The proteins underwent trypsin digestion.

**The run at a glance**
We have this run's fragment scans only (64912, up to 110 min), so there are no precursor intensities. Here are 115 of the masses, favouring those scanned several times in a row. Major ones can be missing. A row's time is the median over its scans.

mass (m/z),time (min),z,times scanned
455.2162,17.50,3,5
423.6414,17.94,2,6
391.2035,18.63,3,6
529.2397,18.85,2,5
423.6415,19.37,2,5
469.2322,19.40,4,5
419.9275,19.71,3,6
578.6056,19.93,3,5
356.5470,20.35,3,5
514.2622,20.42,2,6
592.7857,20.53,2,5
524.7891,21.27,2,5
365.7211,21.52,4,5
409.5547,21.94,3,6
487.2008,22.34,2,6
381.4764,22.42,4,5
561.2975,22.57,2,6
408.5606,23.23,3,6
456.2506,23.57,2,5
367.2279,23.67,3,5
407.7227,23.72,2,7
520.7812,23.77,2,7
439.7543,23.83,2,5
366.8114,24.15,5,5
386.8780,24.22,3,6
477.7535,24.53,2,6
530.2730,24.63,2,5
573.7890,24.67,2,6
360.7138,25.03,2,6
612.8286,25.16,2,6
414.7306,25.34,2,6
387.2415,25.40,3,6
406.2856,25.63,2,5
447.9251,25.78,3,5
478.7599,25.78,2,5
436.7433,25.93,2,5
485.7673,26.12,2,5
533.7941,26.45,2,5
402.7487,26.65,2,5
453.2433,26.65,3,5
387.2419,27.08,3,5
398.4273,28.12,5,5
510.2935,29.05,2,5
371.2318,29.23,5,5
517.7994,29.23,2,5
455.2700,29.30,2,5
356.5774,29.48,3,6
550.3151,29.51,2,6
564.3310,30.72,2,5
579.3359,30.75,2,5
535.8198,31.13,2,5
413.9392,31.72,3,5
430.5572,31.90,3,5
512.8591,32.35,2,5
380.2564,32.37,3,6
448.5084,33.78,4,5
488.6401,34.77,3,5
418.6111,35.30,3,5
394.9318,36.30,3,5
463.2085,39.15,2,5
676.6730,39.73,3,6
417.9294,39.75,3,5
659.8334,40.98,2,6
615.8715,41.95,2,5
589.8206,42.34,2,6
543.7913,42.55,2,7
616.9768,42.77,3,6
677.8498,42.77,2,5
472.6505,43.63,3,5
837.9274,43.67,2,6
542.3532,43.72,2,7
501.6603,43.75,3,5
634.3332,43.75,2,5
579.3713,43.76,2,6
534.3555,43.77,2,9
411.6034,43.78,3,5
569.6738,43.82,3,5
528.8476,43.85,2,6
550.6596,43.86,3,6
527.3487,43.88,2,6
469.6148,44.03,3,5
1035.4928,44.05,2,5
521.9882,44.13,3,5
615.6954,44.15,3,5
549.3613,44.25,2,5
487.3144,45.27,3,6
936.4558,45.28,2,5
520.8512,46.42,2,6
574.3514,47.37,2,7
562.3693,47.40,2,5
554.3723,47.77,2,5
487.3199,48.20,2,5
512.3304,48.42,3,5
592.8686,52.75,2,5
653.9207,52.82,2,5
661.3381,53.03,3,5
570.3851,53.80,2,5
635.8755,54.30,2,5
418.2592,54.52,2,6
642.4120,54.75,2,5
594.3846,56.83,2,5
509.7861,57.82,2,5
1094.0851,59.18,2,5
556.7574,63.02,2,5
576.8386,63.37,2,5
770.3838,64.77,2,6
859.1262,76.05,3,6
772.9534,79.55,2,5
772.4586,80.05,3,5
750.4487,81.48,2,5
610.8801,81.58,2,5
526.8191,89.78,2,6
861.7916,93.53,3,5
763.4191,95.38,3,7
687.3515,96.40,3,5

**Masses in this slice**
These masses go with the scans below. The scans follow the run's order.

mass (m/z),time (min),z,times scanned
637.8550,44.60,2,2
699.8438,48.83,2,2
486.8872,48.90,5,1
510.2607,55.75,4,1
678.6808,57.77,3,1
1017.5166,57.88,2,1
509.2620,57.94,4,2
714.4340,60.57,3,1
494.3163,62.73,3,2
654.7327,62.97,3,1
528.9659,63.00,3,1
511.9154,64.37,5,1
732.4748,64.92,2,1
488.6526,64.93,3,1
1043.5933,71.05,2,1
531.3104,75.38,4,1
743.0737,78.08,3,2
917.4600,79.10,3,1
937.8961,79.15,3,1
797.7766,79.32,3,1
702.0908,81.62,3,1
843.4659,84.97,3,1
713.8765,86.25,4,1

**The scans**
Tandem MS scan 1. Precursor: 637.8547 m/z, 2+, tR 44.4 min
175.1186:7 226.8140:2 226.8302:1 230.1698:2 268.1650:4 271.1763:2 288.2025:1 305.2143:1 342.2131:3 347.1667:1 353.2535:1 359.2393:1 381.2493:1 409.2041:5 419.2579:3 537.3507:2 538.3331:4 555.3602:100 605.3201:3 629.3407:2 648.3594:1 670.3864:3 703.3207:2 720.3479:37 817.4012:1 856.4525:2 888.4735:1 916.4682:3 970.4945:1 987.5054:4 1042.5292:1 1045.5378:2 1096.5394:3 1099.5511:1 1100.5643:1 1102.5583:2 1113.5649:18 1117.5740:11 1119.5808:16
Ion assignments: 175.1186 y1, 288.2025 y2, 359.2393 y3, 555.3602 y5, 670.3864 y6, 856.4525 y8, 419.2579 b1, 605.3201 b3, 720.3479 b4, 817.4012 b5, 916.4682 b6, 987.5054 b7, 271.1763 y2-17, 342.2131 y3-17, 538.3331 y5-17, 703.3207 b4-17, 888.4735 a6, 629.3407 precursor-17^2+, 268.1650 internal-PVA, 381.2493 internal-PVAI, 305.2143 tag ion
Sequence: [TMTpro]-NGEDPVAIR, very high

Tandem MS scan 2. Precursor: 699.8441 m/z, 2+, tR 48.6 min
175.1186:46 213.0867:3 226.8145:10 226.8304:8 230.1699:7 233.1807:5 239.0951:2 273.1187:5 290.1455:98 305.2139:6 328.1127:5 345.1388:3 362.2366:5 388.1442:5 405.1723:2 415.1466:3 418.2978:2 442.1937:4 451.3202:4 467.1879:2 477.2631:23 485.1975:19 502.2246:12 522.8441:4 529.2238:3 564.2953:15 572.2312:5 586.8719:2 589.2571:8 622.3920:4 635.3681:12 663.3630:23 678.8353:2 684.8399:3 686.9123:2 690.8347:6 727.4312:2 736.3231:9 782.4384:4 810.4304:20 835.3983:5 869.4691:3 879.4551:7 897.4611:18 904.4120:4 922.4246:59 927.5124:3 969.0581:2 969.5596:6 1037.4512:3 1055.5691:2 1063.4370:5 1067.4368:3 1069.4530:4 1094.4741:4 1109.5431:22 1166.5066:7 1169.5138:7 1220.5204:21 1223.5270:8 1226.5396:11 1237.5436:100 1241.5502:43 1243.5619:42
Ion assignments: 175.1186 y1, 290.1455 y2, 405.1723 y3, 502.2246 y4, 589.2571 y5, 736.3231 y6, 835.3983 y7, 922.4246 y8, 1037.4512 y9, 362.2366 b1, 477.2631 b2, 564.2953 b3, 663.3630 b4, 810.4304 b5, 897.4611 b6, 1109.5431 b8, 273.1187 y2-17, 388.1442 y3-17, 485.1975 y4-17, 572.2312 y5-17, 904.4120 y8-18, 879.4551 b6-18, 635.3681 a4, 782.4384 a5, 869.4691 a6, 690.8347 precursor-18^2+, 213.0867 internal-PD, 328.1127 internal-PDD, 415.1466 internal-SPDD, 305.2139 tag ion
Sequence: [TMTpro]-GDSVFSPDDR, very high

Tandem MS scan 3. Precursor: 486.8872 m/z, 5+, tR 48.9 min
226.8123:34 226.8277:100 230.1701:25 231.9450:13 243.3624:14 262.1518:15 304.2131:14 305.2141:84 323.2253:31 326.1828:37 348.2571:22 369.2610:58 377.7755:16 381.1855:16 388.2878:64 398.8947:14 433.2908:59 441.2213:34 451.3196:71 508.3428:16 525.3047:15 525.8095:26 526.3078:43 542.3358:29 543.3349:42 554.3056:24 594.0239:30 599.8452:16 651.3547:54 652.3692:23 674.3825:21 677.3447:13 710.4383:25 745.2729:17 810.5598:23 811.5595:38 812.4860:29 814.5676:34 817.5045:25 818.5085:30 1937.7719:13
Ion assignments: 441.2213 y3, 554.3056 y4, 651.3547 y5, 326.1828 y5^2+, 542.3358 y6^2+, 599.8452 y7^2+, 369.2610 b1^2+, 433.2908 b2^2+, 543.3349 b4^2+, 674.3825 b6^2+, 594.0239 b7^3+, 305.2141 tag ion
Sequence: [TMTpro]-K[TMTpro]QYGFDK[TMTpro]PLHER, very high

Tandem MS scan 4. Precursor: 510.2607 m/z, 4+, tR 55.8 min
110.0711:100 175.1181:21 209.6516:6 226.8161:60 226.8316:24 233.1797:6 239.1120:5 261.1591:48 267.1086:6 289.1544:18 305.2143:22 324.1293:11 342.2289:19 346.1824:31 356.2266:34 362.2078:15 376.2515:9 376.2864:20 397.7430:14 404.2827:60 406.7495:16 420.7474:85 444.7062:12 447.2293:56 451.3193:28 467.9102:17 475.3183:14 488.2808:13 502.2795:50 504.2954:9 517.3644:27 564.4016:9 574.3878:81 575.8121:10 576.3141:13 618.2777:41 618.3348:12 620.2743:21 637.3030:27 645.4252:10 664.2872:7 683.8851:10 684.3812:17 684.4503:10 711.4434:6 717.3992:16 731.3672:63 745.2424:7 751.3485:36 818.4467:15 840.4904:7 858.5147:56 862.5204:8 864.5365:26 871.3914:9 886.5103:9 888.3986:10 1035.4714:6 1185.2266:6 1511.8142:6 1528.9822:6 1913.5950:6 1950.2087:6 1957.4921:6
Ion assignments: 175.1181 y1, 346.1824 y3, 447.2293 y4, 637.3030 y5, 751.3485 y6, 888.3986 y7, 444.7062 y7^2+, 1035.4714 y8, 664.2872 y10^2+, 404.2827 b1, 517.3644 b2, 574.3878 b3, 711.4434 b4, 356.2266 b4^2+, 840.4904 b5, 420.7474 b5^2+, 502.2795 b6^2+, 575.8121 b7^2+, 467.9102 b9^3+, 620.2743 y5-17, 376.2864 a1, 239.1120 internal-HE-28, 267.1086 internal-HE, 324.1293 internal-GHE, 110.0711 imm(H), 305.2143 tag ion, 576.3141 b7^2+ 13C
Sequence: [TMTpro]-VIGHEYFHNW[Trp->Kynurenin]TGNR, high

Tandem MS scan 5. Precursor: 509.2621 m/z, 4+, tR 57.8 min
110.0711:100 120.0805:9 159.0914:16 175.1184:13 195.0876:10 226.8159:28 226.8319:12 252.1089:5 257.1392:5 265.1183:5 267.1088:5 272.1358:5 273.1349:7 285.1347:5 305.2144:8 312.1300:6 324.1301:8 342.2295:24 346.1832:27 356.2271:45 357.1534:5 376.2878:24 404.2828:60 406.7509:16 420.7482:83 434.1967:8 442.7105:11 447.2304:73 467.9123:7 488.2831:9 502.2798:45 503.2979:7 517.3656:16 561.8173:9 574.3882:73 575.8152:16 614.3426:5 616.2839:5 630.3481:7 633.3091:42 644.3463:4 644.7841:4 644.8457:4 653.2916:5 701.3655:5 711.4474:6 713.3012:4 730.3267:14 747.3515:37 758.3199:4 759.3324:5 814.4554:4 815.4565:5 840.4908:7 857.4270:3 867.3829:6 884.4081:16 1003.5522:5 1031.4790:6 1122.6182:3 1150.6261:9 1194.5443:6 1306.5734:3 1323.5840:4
Compared with scan 4, the neutral mass is about 3.99 Da lighter. The peaks in common include that scan's b5, b5^2+, b6^2+, b7^2+, b9^3+, y1, y3 and y4. Moved by the same mass, divided by the ion's charge: scan 4's y5 to 633.3091, y6 to 747.3515, y7 to 884.4081, y7^2+ to 442.7105, y8 to 1031.4790.
Ion assignments: 175.1184 y1, 346.1832 y3, 447.2304 y4, 633.3091 y5, 747.3515 y6, 884.4081 y7, 442.7105 y7^2+, 1031.4790 y8, 1194.5443 y9, 1323.5840 y10, 759.3324 y12^2+, 404.2828 b1, 517.3656 b2, 574.3882 b3, 711.4474 b4, 356.2271 b4^2+, 840.4908 b5, 420.7482 b5^2+, 1003.5522 b6, 502.2798 b6^2+, 1150.6261 b7, 575.8152 b7^2+, 644.3463 b8^2+, 701.3655 b9^2+, 467.9123 b9^3+, 272.1358 y2-17, 616.2839 y5-17, 730.3267 y6-17, 867.3829 y7-17, 434.1967 y7-17^2+, 653.2916 y10-18^2+, 376.2878 a1, 1122.6182 a7, 195.0876 internal-GH, 252.1089 internal-HN, 257.1392 internal-FH-28, 267.1088 internal-HE, 285.1347 internal-FH, 324.1301 internal-GHE, 110.0711 imm(H), 120.0805 imm(F), 159.0914 imm(W), 305.2144 tag ion, 644.8457 b8^2+ 13C
Sequence: [TMTpro]-VIGHEYFHNWTGNR, very high

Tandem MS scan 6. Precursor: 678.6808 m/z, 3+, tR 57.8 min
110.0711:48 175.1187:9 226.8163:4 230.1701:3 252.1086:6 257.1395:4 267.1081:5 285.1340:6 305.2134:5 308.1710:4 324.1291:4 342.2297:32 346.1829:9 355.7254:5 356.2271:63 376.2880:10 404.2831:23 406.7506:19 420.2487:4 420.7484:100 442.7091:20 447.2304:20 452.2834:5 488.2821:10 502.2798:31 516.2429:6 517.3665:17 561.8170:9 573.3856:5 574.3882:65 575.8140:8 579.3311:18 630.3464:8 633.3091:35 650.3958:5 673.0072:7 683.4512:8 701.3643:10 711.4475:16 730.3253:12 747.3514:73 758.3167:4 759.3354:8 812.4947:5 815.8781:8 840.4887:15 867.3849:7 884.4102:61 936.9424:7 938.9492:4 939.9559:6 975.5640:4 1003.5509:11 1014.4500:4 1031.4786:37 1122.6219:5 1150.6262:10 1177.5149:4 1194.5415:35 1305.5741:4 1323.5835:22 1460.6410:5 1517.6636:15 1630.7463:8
Same neutral mass as scan 5, at another charge and at about the same time. Shared peaks include that scan's y5, y6, y7, y7^2+, y8, y9, y10 and y12^2+.
Ion assignments: 175.1187 y1, 346.1829 y3, 447.2304 y4, 633.3091 y5, 747.3514 y6, 884.4102 y7, 442.7091 y7^2+, 1031.4786 y8, 516.2429 y8^2+, 1194.5415 y9, 1323.5835 y10, 1460.6410 y11, 1517.6636 y12, 759.3354 y12^2+, 1630.7463 y13, 815.8781 y13^2+, 404.2831 b1, 517.3665 b2, 574.3882 b3, 711.4475 b4, 356.2271 b4^2+, 840.4887 b5, 420.7484 b5^2+, 1003.5509 b6, 502.2798 b6^2+, 1150.6262 b7, 575.8140 b7^2+, 701.3643 b9^2+, 730.3253 y6-17, 867.3849 y7-17, 1014.4500 y8-17, 1177.5149 y9-17, 1305.5741 y10-18, 376.2880 a1, 683.4512 a4, 812.4947 a5, 1122.6219 a7, 673.0072 precursor-17^3+, 252.1086 internal-HN, 257.1395 internal-FH-28, 267.1081 internal-HE, 285.1340 internal-FH, 308.1710 internal-IGH, 324.1291 internal-GHE, 110.0711 imm(H), 305.2134 tag ion
Sequence: [TMTpro]-VIGHEYFHNWTGNR, very high

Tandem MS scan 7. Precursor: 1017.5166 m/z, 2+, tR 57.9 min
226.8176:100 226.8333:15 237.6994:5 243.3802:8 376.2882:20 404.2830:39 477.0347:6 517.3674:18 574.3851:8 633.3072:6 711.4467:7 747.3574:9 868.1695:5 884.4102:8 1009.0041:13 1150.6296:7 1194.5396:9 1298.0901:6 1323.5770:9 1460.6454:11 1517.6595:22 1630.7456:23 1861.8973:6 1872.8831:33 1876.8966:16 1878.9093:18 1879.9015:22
The same neutral mass as scan 5, in a different charge state and at about the same time. Recurring here: that scan's b3, b4, b7, y5, y6, y7, y9 and y10.
Ion assignments: 633.3072 y5, 747.3574 y6, 884.4102 y7, 1194.5396 y9, 1323.5770 y10, 1460.6454 y11, 1517.6595 y12, 1630.7456 y13, 404.2830 b1, 517.3674 b2, 574.3851 b3, 711.4467 b4, 1150.6296 b7, 376.2882 a1, 1009.0041 precursor-17^2+
Sequence: [TMTpro]-VIGHEYFHNWTGNR, very high

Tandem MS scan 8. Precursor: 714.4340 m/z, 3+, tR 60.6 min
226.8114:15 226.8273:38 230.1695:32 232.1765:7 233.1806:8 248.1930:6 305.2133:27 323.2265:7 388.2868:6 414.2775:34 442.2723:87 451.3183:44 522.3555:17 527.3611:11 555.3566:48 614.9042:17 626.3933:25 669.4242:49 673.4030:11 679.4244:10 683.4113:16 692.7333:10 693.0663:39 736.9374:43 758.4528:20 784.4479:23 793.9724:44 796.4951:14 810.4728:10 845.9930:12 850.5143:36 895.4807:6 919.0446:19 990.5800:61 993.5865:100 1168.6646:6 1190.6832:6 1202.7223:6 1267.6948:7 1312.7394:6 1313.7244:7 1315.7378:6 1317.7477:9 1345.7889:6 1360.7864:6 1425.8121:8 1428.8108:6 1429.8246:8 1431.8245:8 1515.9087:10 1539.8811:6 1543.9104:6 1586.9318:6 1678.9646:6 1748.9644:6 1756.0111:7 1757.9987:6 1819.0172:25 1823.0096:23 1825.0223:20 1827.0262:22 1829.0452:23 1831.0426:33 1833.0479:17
Ion assignments: 451.3183 y1, 522.3555 y2, 669.4242 y3, 784.4479 y4, 1345.7889 y6, 673.4030 y6^2+, 1515.9087 y8, 758.4528 y8^2+, 1586.9318 y9, 793.9724 y9^2+, 850.5143 y10^2+, 442.2723 b1, 555.3566 b2, 626.3933 b3, 683.4113 b4, 796.4951 b5, 614.9042 b6^2+, 679.4244 b7^2+, 736.9374 b8^2+, 810.4728 b9^2+, 845.9930 b10^2+, 895.4807 y5-18, 414.2775 a1, 527.3611 a2, 305.2133 tag ion
Sequence: [TMTpro]-HIAGLK[TMTpro]EDFAK[TMTpro], very high

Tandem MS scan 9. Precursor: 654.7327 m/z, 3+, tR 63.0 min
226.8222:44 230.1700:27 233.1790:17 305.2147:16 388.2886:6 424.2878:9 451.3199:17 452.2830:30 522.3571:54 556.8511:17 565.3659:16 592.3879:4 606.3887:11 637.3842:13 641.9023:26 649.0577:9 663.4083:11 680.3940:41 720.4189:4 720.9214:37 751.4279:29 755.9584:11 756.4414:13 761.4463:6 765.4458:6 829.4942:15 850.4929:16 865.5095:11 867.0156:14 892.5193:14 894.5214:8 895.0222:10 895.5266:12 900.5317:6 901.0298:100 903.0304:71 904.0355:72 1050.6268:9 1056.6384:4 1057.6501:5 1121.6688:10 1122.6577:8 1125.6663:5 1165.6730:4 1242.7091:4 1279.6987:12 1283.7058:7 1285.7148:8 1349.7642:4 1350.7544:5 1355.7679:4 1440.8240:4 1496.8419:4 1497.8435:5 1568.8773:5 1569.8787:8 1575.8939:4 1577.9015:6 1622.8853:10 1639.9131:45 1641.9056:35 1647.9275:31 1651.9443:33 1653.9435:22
Ion assignments: 451.3199 y1, 522.3571 y2, 637.3842 y3, 751.4279 y4, 850.4929 y5, 641.9023 y6^2+, 755.9584 y8^2+, 452.2830 b1, 565.3659 b2, 680.3940 b3, 556.8511 b4^2+, 606.3887 b5^2+, 663.4083 b6^2+, 1440.8240 b7, 720.9214 b7^2+, 756.4414 b8^2+, 424.2878 a1, 649.0577 precursor-17^3+, 761.4463 internal-DK[TMTpro]VN, 305.2147 tag ion
Sequence: [TMTpro]-FIDK[TMTpro]VNDAK[TMTpro], very high

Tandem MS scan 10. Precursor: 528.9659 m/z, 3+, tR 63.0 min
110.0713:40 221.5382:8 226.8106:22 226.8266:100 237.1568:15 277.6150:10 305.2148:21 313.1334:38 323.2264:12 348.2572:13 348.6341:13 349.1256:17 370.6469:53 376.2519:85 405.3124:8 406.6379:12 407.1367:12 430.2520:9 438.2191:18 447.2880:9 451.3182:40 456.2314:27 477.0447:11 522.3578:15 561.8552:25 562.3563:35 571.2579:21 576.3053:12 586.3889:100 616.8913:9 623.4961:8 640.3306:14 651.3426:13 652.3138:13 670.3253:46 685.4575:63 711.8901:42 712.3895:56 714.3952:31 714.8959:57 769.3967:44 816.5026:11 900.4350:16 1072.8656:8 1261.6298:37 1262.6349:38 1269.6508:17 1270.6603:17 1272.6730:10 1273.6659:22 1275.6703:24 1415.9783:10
Ion assignments: 456.2314 y3, 571.2579 y4, 670.3253 y5, 769.3967 y6, 900.4350 y7, 376.2519 b1, 586.3889 b3, 685.4575 b4, 816.5026 b5, 438.2191 y3-18, 652.3138 y5-18, 348.2572 a1, 110.0713 imm(H), 305.2148 tag ion
Sequence: [TMTpro]-APLVMVVDH[Oxidation]QR, moderate

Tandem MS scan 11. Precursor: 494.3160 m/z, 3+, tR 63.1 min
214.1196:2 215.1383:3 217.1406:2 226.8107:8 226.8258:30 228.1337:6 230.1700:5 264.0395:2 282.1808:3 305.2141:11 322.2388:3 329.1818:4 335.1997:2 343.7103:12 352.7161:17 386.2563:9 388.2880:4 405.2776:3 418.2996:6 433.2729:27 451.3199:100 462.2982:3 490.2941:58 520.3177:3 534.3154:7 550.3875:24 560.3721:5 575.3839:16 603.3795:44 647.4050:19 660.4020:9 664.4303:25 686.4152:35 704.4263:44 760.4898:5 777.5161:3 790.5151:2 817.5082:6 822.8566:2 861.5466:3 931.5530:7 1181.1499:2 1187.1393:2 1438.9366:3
Ion assignments: 451.3199 y1, 550.3875 y2, 664.4303 y3, 777.5161 y4, 433.2729 b1, 490.2941 b2, 603.3795 b3, 704.4263 b4, 817.5082 b5, 931.5530 b6, 647.4050 y3-17, 760.4898 y4-17, 686.4152 b4-18, 405.2776 a1, 462.2982 a2, 575.3839 a3, 214.1196 internal-NV, 215.1383 internal-LT, 228.1337 internal-LN, 329.1818 internal-TLN, 305.2141 tag ion
Sequence: [TMTpro]-QGLTLNVK[TMTpro], very high

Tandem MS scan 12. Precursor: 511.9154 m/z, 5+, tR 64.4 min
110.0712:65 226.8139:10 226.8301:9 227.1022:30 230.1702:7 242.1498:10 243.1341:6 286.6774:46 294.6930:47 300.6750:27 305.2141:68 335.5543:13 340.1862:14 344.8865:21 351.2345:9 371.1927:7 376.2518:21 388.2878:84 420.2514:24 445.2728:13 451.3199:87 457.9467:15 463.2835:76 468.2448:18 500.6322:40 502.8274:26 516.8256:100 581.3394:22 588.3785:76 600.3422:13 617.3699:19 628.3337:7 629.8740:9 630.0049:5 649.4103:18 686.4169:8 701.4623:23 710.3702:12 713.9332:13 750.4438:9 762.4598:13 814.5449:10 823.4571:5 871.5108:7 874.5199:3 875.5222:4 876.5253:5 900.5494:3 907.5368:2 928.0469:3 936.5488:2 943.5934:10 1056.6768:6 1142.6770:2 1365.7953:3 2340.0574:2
Ion assignments: 451.3199 y1, 588.3785 y2, 294.6930 y2^2+, 701.4623 y3, 351.2345 y3^2+, 814.5449 y4, 943.5934 y5, 1056.6768 y6, 649.4103 y8^2+, 713.9332 y9^2+, 762.4598 y10^2+, 376.2518 b1, 463.2835 b2, 600.3422 b3, 300.6750 b3^2+, 516.8256 b4^2+, 344.8865 b4^3+, 629.8740 b6^2+, 420.2514 b6^3+, 686.4169 b7^2+, 457.9467 b7^3+, 750.4438 b8^2+, 500.6322 b8^3+, 871.5108 b10^2+, 581.3394 b10^3+, 928.0469 b11^2+, 445.2728 b2-18, 227.1022 internal-PE, 242.1498 internal-IQ, 243.1341 internal-EI, 340.1862 internal-PEI, 371.1927 internal-EIQ, 468.2448 internal-PEIQ, 710.3702 internal-PEIQIE, 110.0712 imm(H), 305.2141 tag ion
Sequence: [TMTpro]-ASHK[TMTpro]PEIQIELLHK[TMTpro], very high

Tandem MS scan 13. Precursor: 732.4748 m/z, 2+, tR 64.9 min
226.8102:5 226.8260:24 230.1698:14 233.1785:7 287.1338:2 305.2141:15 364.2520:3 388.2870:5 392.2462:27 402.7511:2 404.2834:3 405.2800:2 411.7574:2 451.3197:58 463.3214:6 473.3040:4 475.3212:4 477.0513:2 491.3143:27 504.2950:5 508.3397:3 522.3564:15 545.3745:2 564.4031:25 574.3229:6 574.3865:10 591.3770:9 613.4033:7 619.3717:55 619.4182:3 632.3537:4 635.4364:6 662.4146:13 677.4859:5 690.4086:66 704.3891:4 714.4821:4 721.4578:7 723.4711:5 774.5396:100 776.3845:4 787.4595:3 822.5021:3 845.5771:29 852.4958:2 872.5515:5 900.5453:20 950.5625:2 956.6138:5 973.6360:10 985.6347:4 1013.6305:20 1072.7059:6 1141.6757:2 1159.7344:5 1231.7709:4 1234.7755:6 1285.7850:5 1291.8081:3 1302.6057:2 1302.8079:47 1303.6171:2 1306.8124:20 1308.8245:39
Ion assignments: 451.3197 y1, 564.4031 y2, 677.4859 y3, 774.5396 y4, 845.5771 y5, 973.6360 y6, 1072.7059 y7, 392.2462 b1, 491.3143 b2, 619.3717 b3, 690.4086 b4, 787.4595 b5, 900.5453 b6, 1013.6305 b7, 956.6138 y6-17, 473.3040 b2-18, 364.2520 a1, 463.3214 a2, 591.3770 a3, 662.4146 a4, 872.5515 a6, 985.6347 a7, 723.4711 precursor-18^2+, 305.2141 tag ion
Sequence: [TMTpro]-SVQAPLLK[TMTpro], very high

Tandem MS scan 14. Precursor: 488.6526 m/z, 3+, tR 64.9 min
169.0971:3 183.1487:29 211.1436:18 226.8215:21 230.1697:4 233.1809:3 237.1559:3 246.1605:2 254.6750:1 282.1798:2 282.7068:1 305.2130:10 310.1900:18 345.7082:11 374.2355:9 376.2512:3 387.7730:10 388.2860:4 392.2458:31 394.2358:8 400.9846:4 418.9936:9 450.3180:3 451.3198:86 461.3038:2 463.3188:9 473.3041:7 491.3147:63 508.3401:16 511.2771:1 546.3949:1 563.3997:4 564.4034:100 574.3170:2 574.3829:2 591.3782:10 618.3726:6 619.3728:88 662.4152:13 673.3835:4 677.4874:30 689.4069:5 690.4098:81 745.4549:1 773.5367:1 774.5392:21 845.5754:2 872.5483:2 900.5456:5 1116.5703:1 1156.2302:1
The same neutral mass as scan 13, at another charge and at about the same time. Recurring here: scan 13's b3, b4, b6, y1, y2, y3, y4 and y5.
Ion assignments: 451.3198 y1, 564.4034 y2, 282.7068 y2^2+, 677.4874 y3, 774.5392 y4, 387.7730 y4^2+, 845.5754 y5, 392.2458 b1, 491.3147 b2, 619.3728 b3, 690.4098 b4, 900.5456 b6, 546.3949 y2-18, 473.3041 b2-18, 673.3835 b4-17, 463.3188 a2, 591.3782 a3, 662.4152 a4, 872.5483 a6, 169.0971 internal-AP, 183.1487 internal-PL-28, 211.1436 internal-PL, 282.1798 internal-APL, 305.2130 tag ion
Sequence: [TMTpro]-SVQAPLLK[TMTpro], very high

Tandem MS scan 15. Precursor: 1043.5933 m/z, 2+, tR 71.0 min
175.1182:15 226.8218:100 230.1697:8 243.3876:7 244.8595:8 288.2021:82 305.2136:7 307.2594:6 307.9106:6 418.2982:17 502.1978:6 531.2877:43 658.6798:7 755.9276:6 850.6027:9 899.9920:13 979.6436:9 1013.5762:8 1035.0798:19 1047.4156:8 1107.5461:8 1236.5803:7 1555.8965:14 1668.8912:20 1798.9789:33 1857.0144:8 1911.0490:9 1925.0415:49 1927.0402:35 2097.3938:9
Ion assignments: 175.1182 y1, 288.2021 y2, 531.2877 y4, 1107.5461 y9, 1236.5803 y10, 1668.8912 y11, 418.2982 b1, 850.6027 b2, 979.6436 b3, 1555.8965 b8, 1798.9789 b10, 899.9920 b10^2+, 1035.0798 precursor-17^2+, 305.2136 tag ion
Sequence: [TMTpro]-IK[TMTpro]EFLSNDQDIR, very high

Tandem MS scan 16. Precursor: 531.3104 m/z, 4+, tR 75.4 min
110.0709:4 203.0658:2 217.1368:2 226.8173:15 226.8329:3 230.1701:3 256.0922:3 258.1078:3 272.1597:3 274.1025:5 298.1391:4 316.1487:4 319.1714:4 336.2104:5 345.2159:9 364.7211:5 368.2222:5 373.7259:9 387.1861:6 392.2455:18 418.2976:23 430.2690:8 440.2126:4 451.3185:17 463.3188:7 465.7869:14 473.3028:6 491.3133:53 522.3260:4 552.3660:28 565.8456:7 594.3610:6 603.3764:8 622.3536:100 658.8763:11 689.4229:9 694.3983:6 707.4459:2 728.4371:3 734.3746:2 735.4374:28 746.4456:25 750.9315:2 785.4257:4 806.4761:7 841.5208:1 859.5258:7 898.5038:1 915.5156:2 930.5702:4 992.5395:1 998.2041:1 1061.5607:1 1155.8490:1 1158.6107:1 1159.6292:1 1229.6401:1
Ion assignments: 451.3185 y1, 552.3660 y2, 689.4229 y3, 345.2159 y3^2+, 746.4456 y4, 373.7259 y4^2+, 859.5258 y5, 430.2690 y5^2+, 930.5702 y6, 465.7869 y6^2+, 522.3260 y7^2+, 565.8456 y8^2+, 658.8763 y10^2+, 694.3983 y11^2+, 750.9315 y12^2+, 392.2455 b1, 491.3133 b2, 622.3536 b3, 735.4374 b4, 806.4761 b5, 992.5395 b7, 336.2104 y3-18^2+, 728.4371 y4-18, 364.7211 y4-18^2+, 841.5208 y5-18, 473.3028 b2-18, 1061.5607 b8-18, 463.3188 a2, 594.3610 a3, 707.4459 a4, 203.0658 internal-DS, 256.0922 internal-ADS-18, 258.1078 internal-AAD, 272.1597 internal-SIA, 274.1025 internal-ADS, 298.1391 internal-DSI-18, 316.1487 internal-DSI, 387.1861 internal-ADSI, 110.0709 imm(H)
Sequence: [TMTpro]-SVMLAADSIALGHTK[TMTpro], very high

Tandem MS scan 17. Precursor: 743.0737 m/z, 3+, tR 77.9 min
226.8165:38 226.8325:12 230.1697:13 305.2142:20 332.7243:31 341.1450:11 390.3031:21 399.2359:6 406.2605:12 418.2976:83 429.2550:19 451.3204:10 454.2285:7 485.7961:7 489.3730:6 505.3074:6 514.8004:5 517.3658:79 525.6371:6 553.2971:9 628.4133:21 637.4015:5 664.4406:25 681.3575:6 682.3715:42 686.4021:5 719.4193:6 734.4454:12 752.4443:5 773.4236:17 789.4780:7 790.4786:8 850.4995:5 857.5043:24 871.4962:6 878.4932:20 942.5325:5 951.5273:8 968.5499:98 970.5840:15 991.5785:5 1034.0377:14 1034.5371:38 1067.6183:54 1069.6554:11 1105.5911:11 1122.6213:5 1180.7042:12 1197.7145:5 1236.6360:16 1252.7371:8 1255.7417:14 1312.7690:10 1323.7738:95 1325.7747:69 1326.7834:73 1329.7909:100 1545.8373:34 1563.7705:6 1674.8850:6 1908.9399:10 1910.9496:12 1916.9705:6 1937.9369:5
Ion assignments: 664.4406 y3, 332.7243 y3^2+, 942.5325 y5, 1105.5911 y6, 553.2971 y6^2+, 1236.6360 y7, 1545.8373 y10, 773.4236 y10^2+, 1674.8850 y11, 406.2605 b1, 682.3715 b3, 878.4932 b5, 991.5785 b6, 1122.6213 b7, 1563.7705 b10, 850.4995 a5, 305.2142 tag ion
Sequence: [TMTpro]-TFEPVIMYYDGK[TMTpro]R, very high
Further peaks fit a co-eluting peptide: [TMTpro]-IVPNELVQLR, charge 2, m/z 742.96; its peaks: 517.3658 b2, 628.4133 y5, 857.5043 b5, 871.4962 y7, 968.5499 y8, 970.5840 b6, 1067.6183 y9, 1069.6554 b7, 1197.7145 b8

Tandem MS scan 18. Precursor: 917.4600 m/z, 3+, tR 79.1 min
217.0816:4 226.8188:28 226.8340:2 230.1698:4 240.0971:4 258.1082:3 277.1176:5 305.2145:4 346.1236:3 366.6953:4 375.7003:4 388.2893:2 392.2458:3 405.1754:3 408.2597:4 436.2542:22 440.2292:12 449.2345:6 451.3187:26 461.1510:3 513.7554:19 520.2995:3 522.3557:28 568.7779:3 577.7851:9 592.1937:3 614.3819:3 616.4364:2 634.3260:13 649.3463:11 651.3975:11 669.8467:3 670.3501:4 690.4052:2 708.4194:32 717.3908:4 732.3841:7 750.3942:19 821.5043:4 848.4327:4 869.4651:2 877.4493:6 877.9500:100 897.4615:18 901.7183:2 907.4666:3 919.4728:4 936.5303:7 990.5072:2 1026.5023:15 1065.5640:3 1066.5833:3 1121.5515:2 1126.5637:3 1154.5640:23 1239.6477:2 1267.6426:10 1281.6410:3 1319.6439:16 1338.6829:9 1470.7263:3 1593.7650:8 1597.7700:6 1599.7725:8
Ion assignments: 451.3187 y1, 522.3557 y2, 651.3975 y3, 708.4194 y4, 821.5043 y5, 936.5303 y6, 1065.5640 y7, 1281.6410 y9, 392.2458 b1, 520.2995 b2, 649.3463 b3, 750.3942 b4, 897.4615 b5, 1026.5023 b6, 1154.5640 b7, 1267.6426 b8, 1338.6829 b9, 690.4052 y4-18, 732.3841 b4-18, 869.4651 a5, 1126.5637 a7, 1239.6477 a8, 240.0971 internal-GEA-18, 258.1082 internal-GEA, 346.1236 internal-SEE, 405.1754 internal-FEQ, 461.1510 internal-SEED, 305.2145 tag ion
Sequence: [TMTpro]-SQETFEQIAMSEEDLGEAK[TMTpro], very high

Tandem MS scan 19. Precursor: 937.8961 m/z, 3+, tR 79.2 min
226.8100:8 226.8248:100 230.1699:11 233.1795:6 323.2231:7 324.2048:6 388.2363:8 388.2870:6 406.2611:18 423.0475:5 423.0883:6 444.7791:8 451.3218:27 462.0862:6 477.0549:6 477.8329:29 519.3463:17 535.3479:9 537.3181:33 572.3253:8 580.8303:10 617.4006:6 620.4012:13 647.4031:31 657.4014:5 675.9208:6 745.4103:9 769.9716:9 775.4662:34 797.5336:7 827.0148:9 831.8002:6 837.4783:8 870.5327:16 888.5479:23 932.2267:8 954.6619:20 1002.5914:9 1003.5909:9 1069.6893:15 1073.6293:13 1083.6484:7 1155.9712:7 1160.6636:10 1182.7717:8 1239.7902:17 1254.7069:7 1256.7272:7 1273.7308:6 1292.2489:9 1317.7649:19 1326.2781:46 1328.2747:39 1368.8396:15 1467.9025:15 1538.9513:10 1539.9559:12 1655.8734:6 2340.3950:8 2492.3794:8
Ion assignments: 451.3218 y1, 954.6619 y3, 477.8329 y3^2+, 1069.6893 y4, 535.3479 y4^2+, 1182.7717 y5, 1239.7902 y6, 620.4012 y6^2+, 1368.8396 y7, 1467.9025 y8, 1538.9513 y9, 769.9716 y9^2+, 406.2611 b1, 519.3463 b2, 647.4031 b3, 775.4662 b4, 888.5479 b5, 1002.5914 b6, 1073.6293 b7, 1160.6636 b8, 1273.7308 b9, 675.9208 y7-18^2+, 870.5327 b5-18, 1256.7272 b9-17, 932.2267 precursor-17^3+, 1003.5909 b6 13C, 1539.9559 y9 13C
Sequence: [TMTpro]-TLQQLNASIAVEGLDAK[TMTpro]K[TMTpro], very high

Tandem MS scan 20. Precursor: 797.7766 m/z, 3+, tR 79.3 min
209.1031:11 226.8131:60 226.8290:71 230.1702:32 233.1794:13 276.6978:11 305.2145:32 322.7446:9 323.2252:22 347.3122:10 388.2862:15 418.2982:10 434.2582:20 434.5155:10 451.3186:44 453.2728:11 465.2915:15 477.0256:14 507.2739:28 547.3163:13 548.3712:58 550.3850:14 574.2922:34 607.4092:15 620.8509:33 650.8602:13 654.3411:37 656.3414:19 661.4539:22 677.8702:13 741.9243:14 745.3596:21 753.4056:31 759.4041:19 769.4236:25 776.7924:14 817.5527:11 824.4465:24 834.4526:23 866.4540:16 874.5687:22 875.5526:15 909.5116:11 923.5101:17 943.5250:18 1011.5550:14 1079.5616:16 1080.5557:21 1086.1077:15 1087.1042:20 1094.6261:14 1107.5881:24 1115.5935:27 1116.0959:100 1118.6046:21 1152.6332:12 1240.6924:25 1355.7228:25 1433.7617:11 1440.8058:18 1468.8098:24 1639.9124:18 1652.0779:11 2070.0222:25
Ion assignments: 574.2922 y5, 547.3163 y7^2+, 1240.6924 y8, 620.8509 y8^2+, 1355.7228 y9, 1468.8098 y10, 507.2739 b2, 654.3411 b3, 753.4056 b4, 824.4465 b5, 923.5101 b6, 909.5116 b11^2+, 305.2145 tag ion
Sequence: [TMTpro]-SDFVAVIDFSK[TMTpro]PSSQR, very high

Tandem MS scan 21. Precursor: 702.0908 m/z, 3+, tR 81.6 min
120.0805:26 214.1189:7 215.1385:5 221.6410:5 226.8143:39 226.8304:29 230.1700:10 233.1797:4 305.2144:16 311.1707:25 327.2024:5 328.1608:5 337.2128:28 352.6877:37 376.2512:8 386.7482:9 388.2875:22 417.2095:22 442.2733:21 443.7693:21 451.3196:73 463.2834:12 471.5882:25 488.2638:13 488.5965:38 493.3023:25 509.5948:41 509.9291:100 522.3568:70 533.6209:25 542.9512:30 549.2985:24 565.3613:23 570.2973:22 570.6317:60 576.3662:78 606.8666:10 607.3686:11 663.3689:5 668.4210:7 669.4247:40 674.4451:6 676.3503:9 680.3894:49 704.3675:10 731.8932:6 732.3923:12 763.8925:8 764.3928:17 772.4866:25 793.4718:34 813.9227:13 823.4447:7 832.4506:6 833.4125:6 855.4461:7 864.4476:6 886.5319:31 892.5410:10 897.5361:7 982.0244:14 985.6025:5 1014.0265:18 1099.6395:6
Ion assignments: 451.3196 y1, 565.3613 y2, 680.3894 y3, 793.4718 y4, 892.5410 y5, 376.2512 b1, 463.2834 b2, 576.3662 b3, 772.4866 b5, 886.5319 b6, 985.6025 b7, 1099.6395 b8, 663.3689 y3-17, 311.1707 internal-PVN, 327.2024 internal-VNI, 328.1608 internal-NVN, 305.2144 tag ion
Sequence: [TMTpro]-ASLPVNVNIVIN[Deamidated]NK[TMTpro], high

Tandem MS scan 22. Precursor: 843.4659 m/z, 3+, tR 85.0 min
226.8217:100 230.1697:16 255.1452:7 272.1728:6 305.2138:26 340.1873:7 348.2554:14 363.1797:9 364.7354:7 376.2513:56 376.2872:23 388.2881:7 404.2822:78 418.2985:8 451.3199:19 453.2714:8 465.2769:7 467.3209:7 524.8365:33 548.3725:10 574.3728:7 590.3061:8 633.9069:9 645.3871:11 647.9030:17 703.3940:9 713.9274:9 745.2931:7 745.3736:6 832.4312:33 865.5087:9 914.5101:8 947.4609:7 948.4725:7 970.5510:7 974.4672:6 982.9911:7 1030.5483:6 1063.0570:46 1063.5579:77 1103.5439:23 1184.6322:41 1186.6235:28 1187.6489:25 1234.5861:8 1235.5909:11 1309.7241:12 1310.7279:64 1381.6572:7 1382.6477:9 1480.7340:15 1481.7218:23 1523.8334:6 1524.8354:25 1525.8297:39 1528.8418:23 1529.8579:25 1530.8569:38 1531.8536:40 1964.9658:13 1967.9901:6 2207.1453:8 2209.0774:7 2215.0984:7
Ion assignments: 363.1797 y3, 590.3061 y5, 703.3940 y6, 832.4312 y7, 947.4609 y8, 1103.5439 y10, 1234.5861 y11, 1381.6572 y12, 1480.7340 y13, 1063.0570 y16^2+, 404.2822 b1, 467.3209 b3^2+, 524.8365 b4^2+, 574.3728 b5^2+, 647.9030 b6^2+, 376.2872 a1, 645.3871 internal-PK[TMTpro]D, 305.2138 tag ion, 948.4725 y8 13C, 1063.5579 y16^2+ 13C, 1235.5909 y11 13C
Sequence: [TMTpro]-VPK[TMTpro]DVFMGVDELQVGMR, very high

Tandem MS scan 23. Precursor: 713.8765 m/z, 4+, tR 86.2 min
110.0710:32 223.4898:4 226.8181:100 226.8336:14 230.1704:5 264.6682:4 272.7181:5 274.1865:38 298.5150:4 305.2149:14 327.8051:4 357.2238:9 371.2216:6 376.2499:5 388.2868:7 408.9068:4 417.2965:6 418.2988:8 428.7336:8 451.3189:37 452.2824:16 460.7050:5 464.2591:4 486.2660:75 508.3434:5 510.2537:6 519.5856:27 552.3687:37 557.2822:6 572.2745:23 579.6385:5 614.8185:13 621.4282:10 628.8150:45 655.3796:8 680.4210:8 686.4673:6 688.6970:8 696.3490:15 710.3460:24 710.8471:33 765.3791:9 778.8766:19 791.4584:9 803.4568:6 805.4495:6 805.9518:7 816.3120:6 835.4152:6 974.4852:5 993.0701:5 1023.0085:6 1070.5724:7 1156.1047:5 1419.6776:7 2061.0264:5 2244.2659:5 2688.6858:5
Ion assignments: 451.3189 y1, 552.3687 y2, 680.4210 y3, 1070.5724 y6, 418.2988 b1, 371.2216 b3^2+, 428.7336 b4^2+, 572.2745 b7^2+, 628.8150 b8^2+, 1419.6776 b9, 710.3460 b9^2+, 778.8766 b10^2+, 519.5856 b10^3+, 835.4152 b11^2+, 557.2822 b11^3+, 1023.0085 b14^2+, 791.4584 y4-17, 110.0710 imm(H), 305.2149 tag ion, 710.8471 b9^2+ 13C
Sequence: [TMTpro]-IWHDGDDLYHIIFDQQTK[TMTpro], very high

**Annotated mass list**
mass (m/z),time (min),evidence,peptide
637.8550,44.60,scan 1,[TMTpro]-NGEDPVAIR
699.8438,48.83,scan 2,[TMTpro]-GDSVFSPDDR
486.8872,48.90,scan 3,[TMTpro]-K[TMTpro]QYGFDK[TMTpro]PLHER
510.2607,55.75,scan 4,[TMTpro]-VIGHEYFHNW[Trp->Kynurenin]TGNR
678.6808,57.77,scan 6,[TMTpro]-VIGHEYFHNWTGNR
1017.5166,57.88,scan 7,[TMTpro]-VIGHEYFHNWTGNR
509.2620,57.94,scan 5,[TMTpro]-VIGHEYFHNWTGNR
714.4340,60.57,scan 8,[TMTpro]-HIAGLK[TMTpro]EDFAK[TMTpro]
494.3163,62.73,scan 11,[TMTpro]-QGLTLNVK[TMTpro]
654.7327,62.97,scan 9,[TMTpro]-FIDK[TMTpro]VNDAK[TMTpro]
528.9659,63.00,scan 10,[TMTpro]-APLVMVVDH[Oxidation]QR (uncertain)
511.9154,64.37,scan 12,[TMTpro]-ASHK[TMTpro]PEIQIELLHK[TMTpro]
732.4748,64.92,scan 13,[TMTpro]-SVQAPLLK[TMTpro]
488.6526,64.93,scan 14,[TMTpro]-SVQAPLLK[TMTpro]
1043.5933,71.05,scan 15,[TMTpro]-IK[TMTpro]EFLSNDQDIR
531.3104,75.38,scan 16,[TMTpro]-SVMLAADSIALGHTK[TMTpro]
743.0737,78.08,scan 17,[TMTpro]-TFEPVIMYYDGK[TMTpro]R
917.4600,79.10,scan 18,[TMTpro]-SQETFEQIAMSEEDLGEAK[TMTpro]
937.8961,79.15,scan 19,[TMTpro]-TLQQLNASIAVEGLDAK[TMTpro]K[TMTpro]
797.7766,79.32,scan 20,[TMTpro]-SDFVAVIDFSK[TMTpro]PSSQR
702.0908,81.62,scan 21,[TMTpro]-ASLPVNVNIVIN[Deamidated]NK[TMTpro]
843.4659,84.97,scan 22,[TMTpro]-VPK[TMTpro]DVFMGVDELQVGMR
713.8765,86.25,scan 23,[TMTpro]-IWHDGDDLYHIIFDQQTK[TMTpro]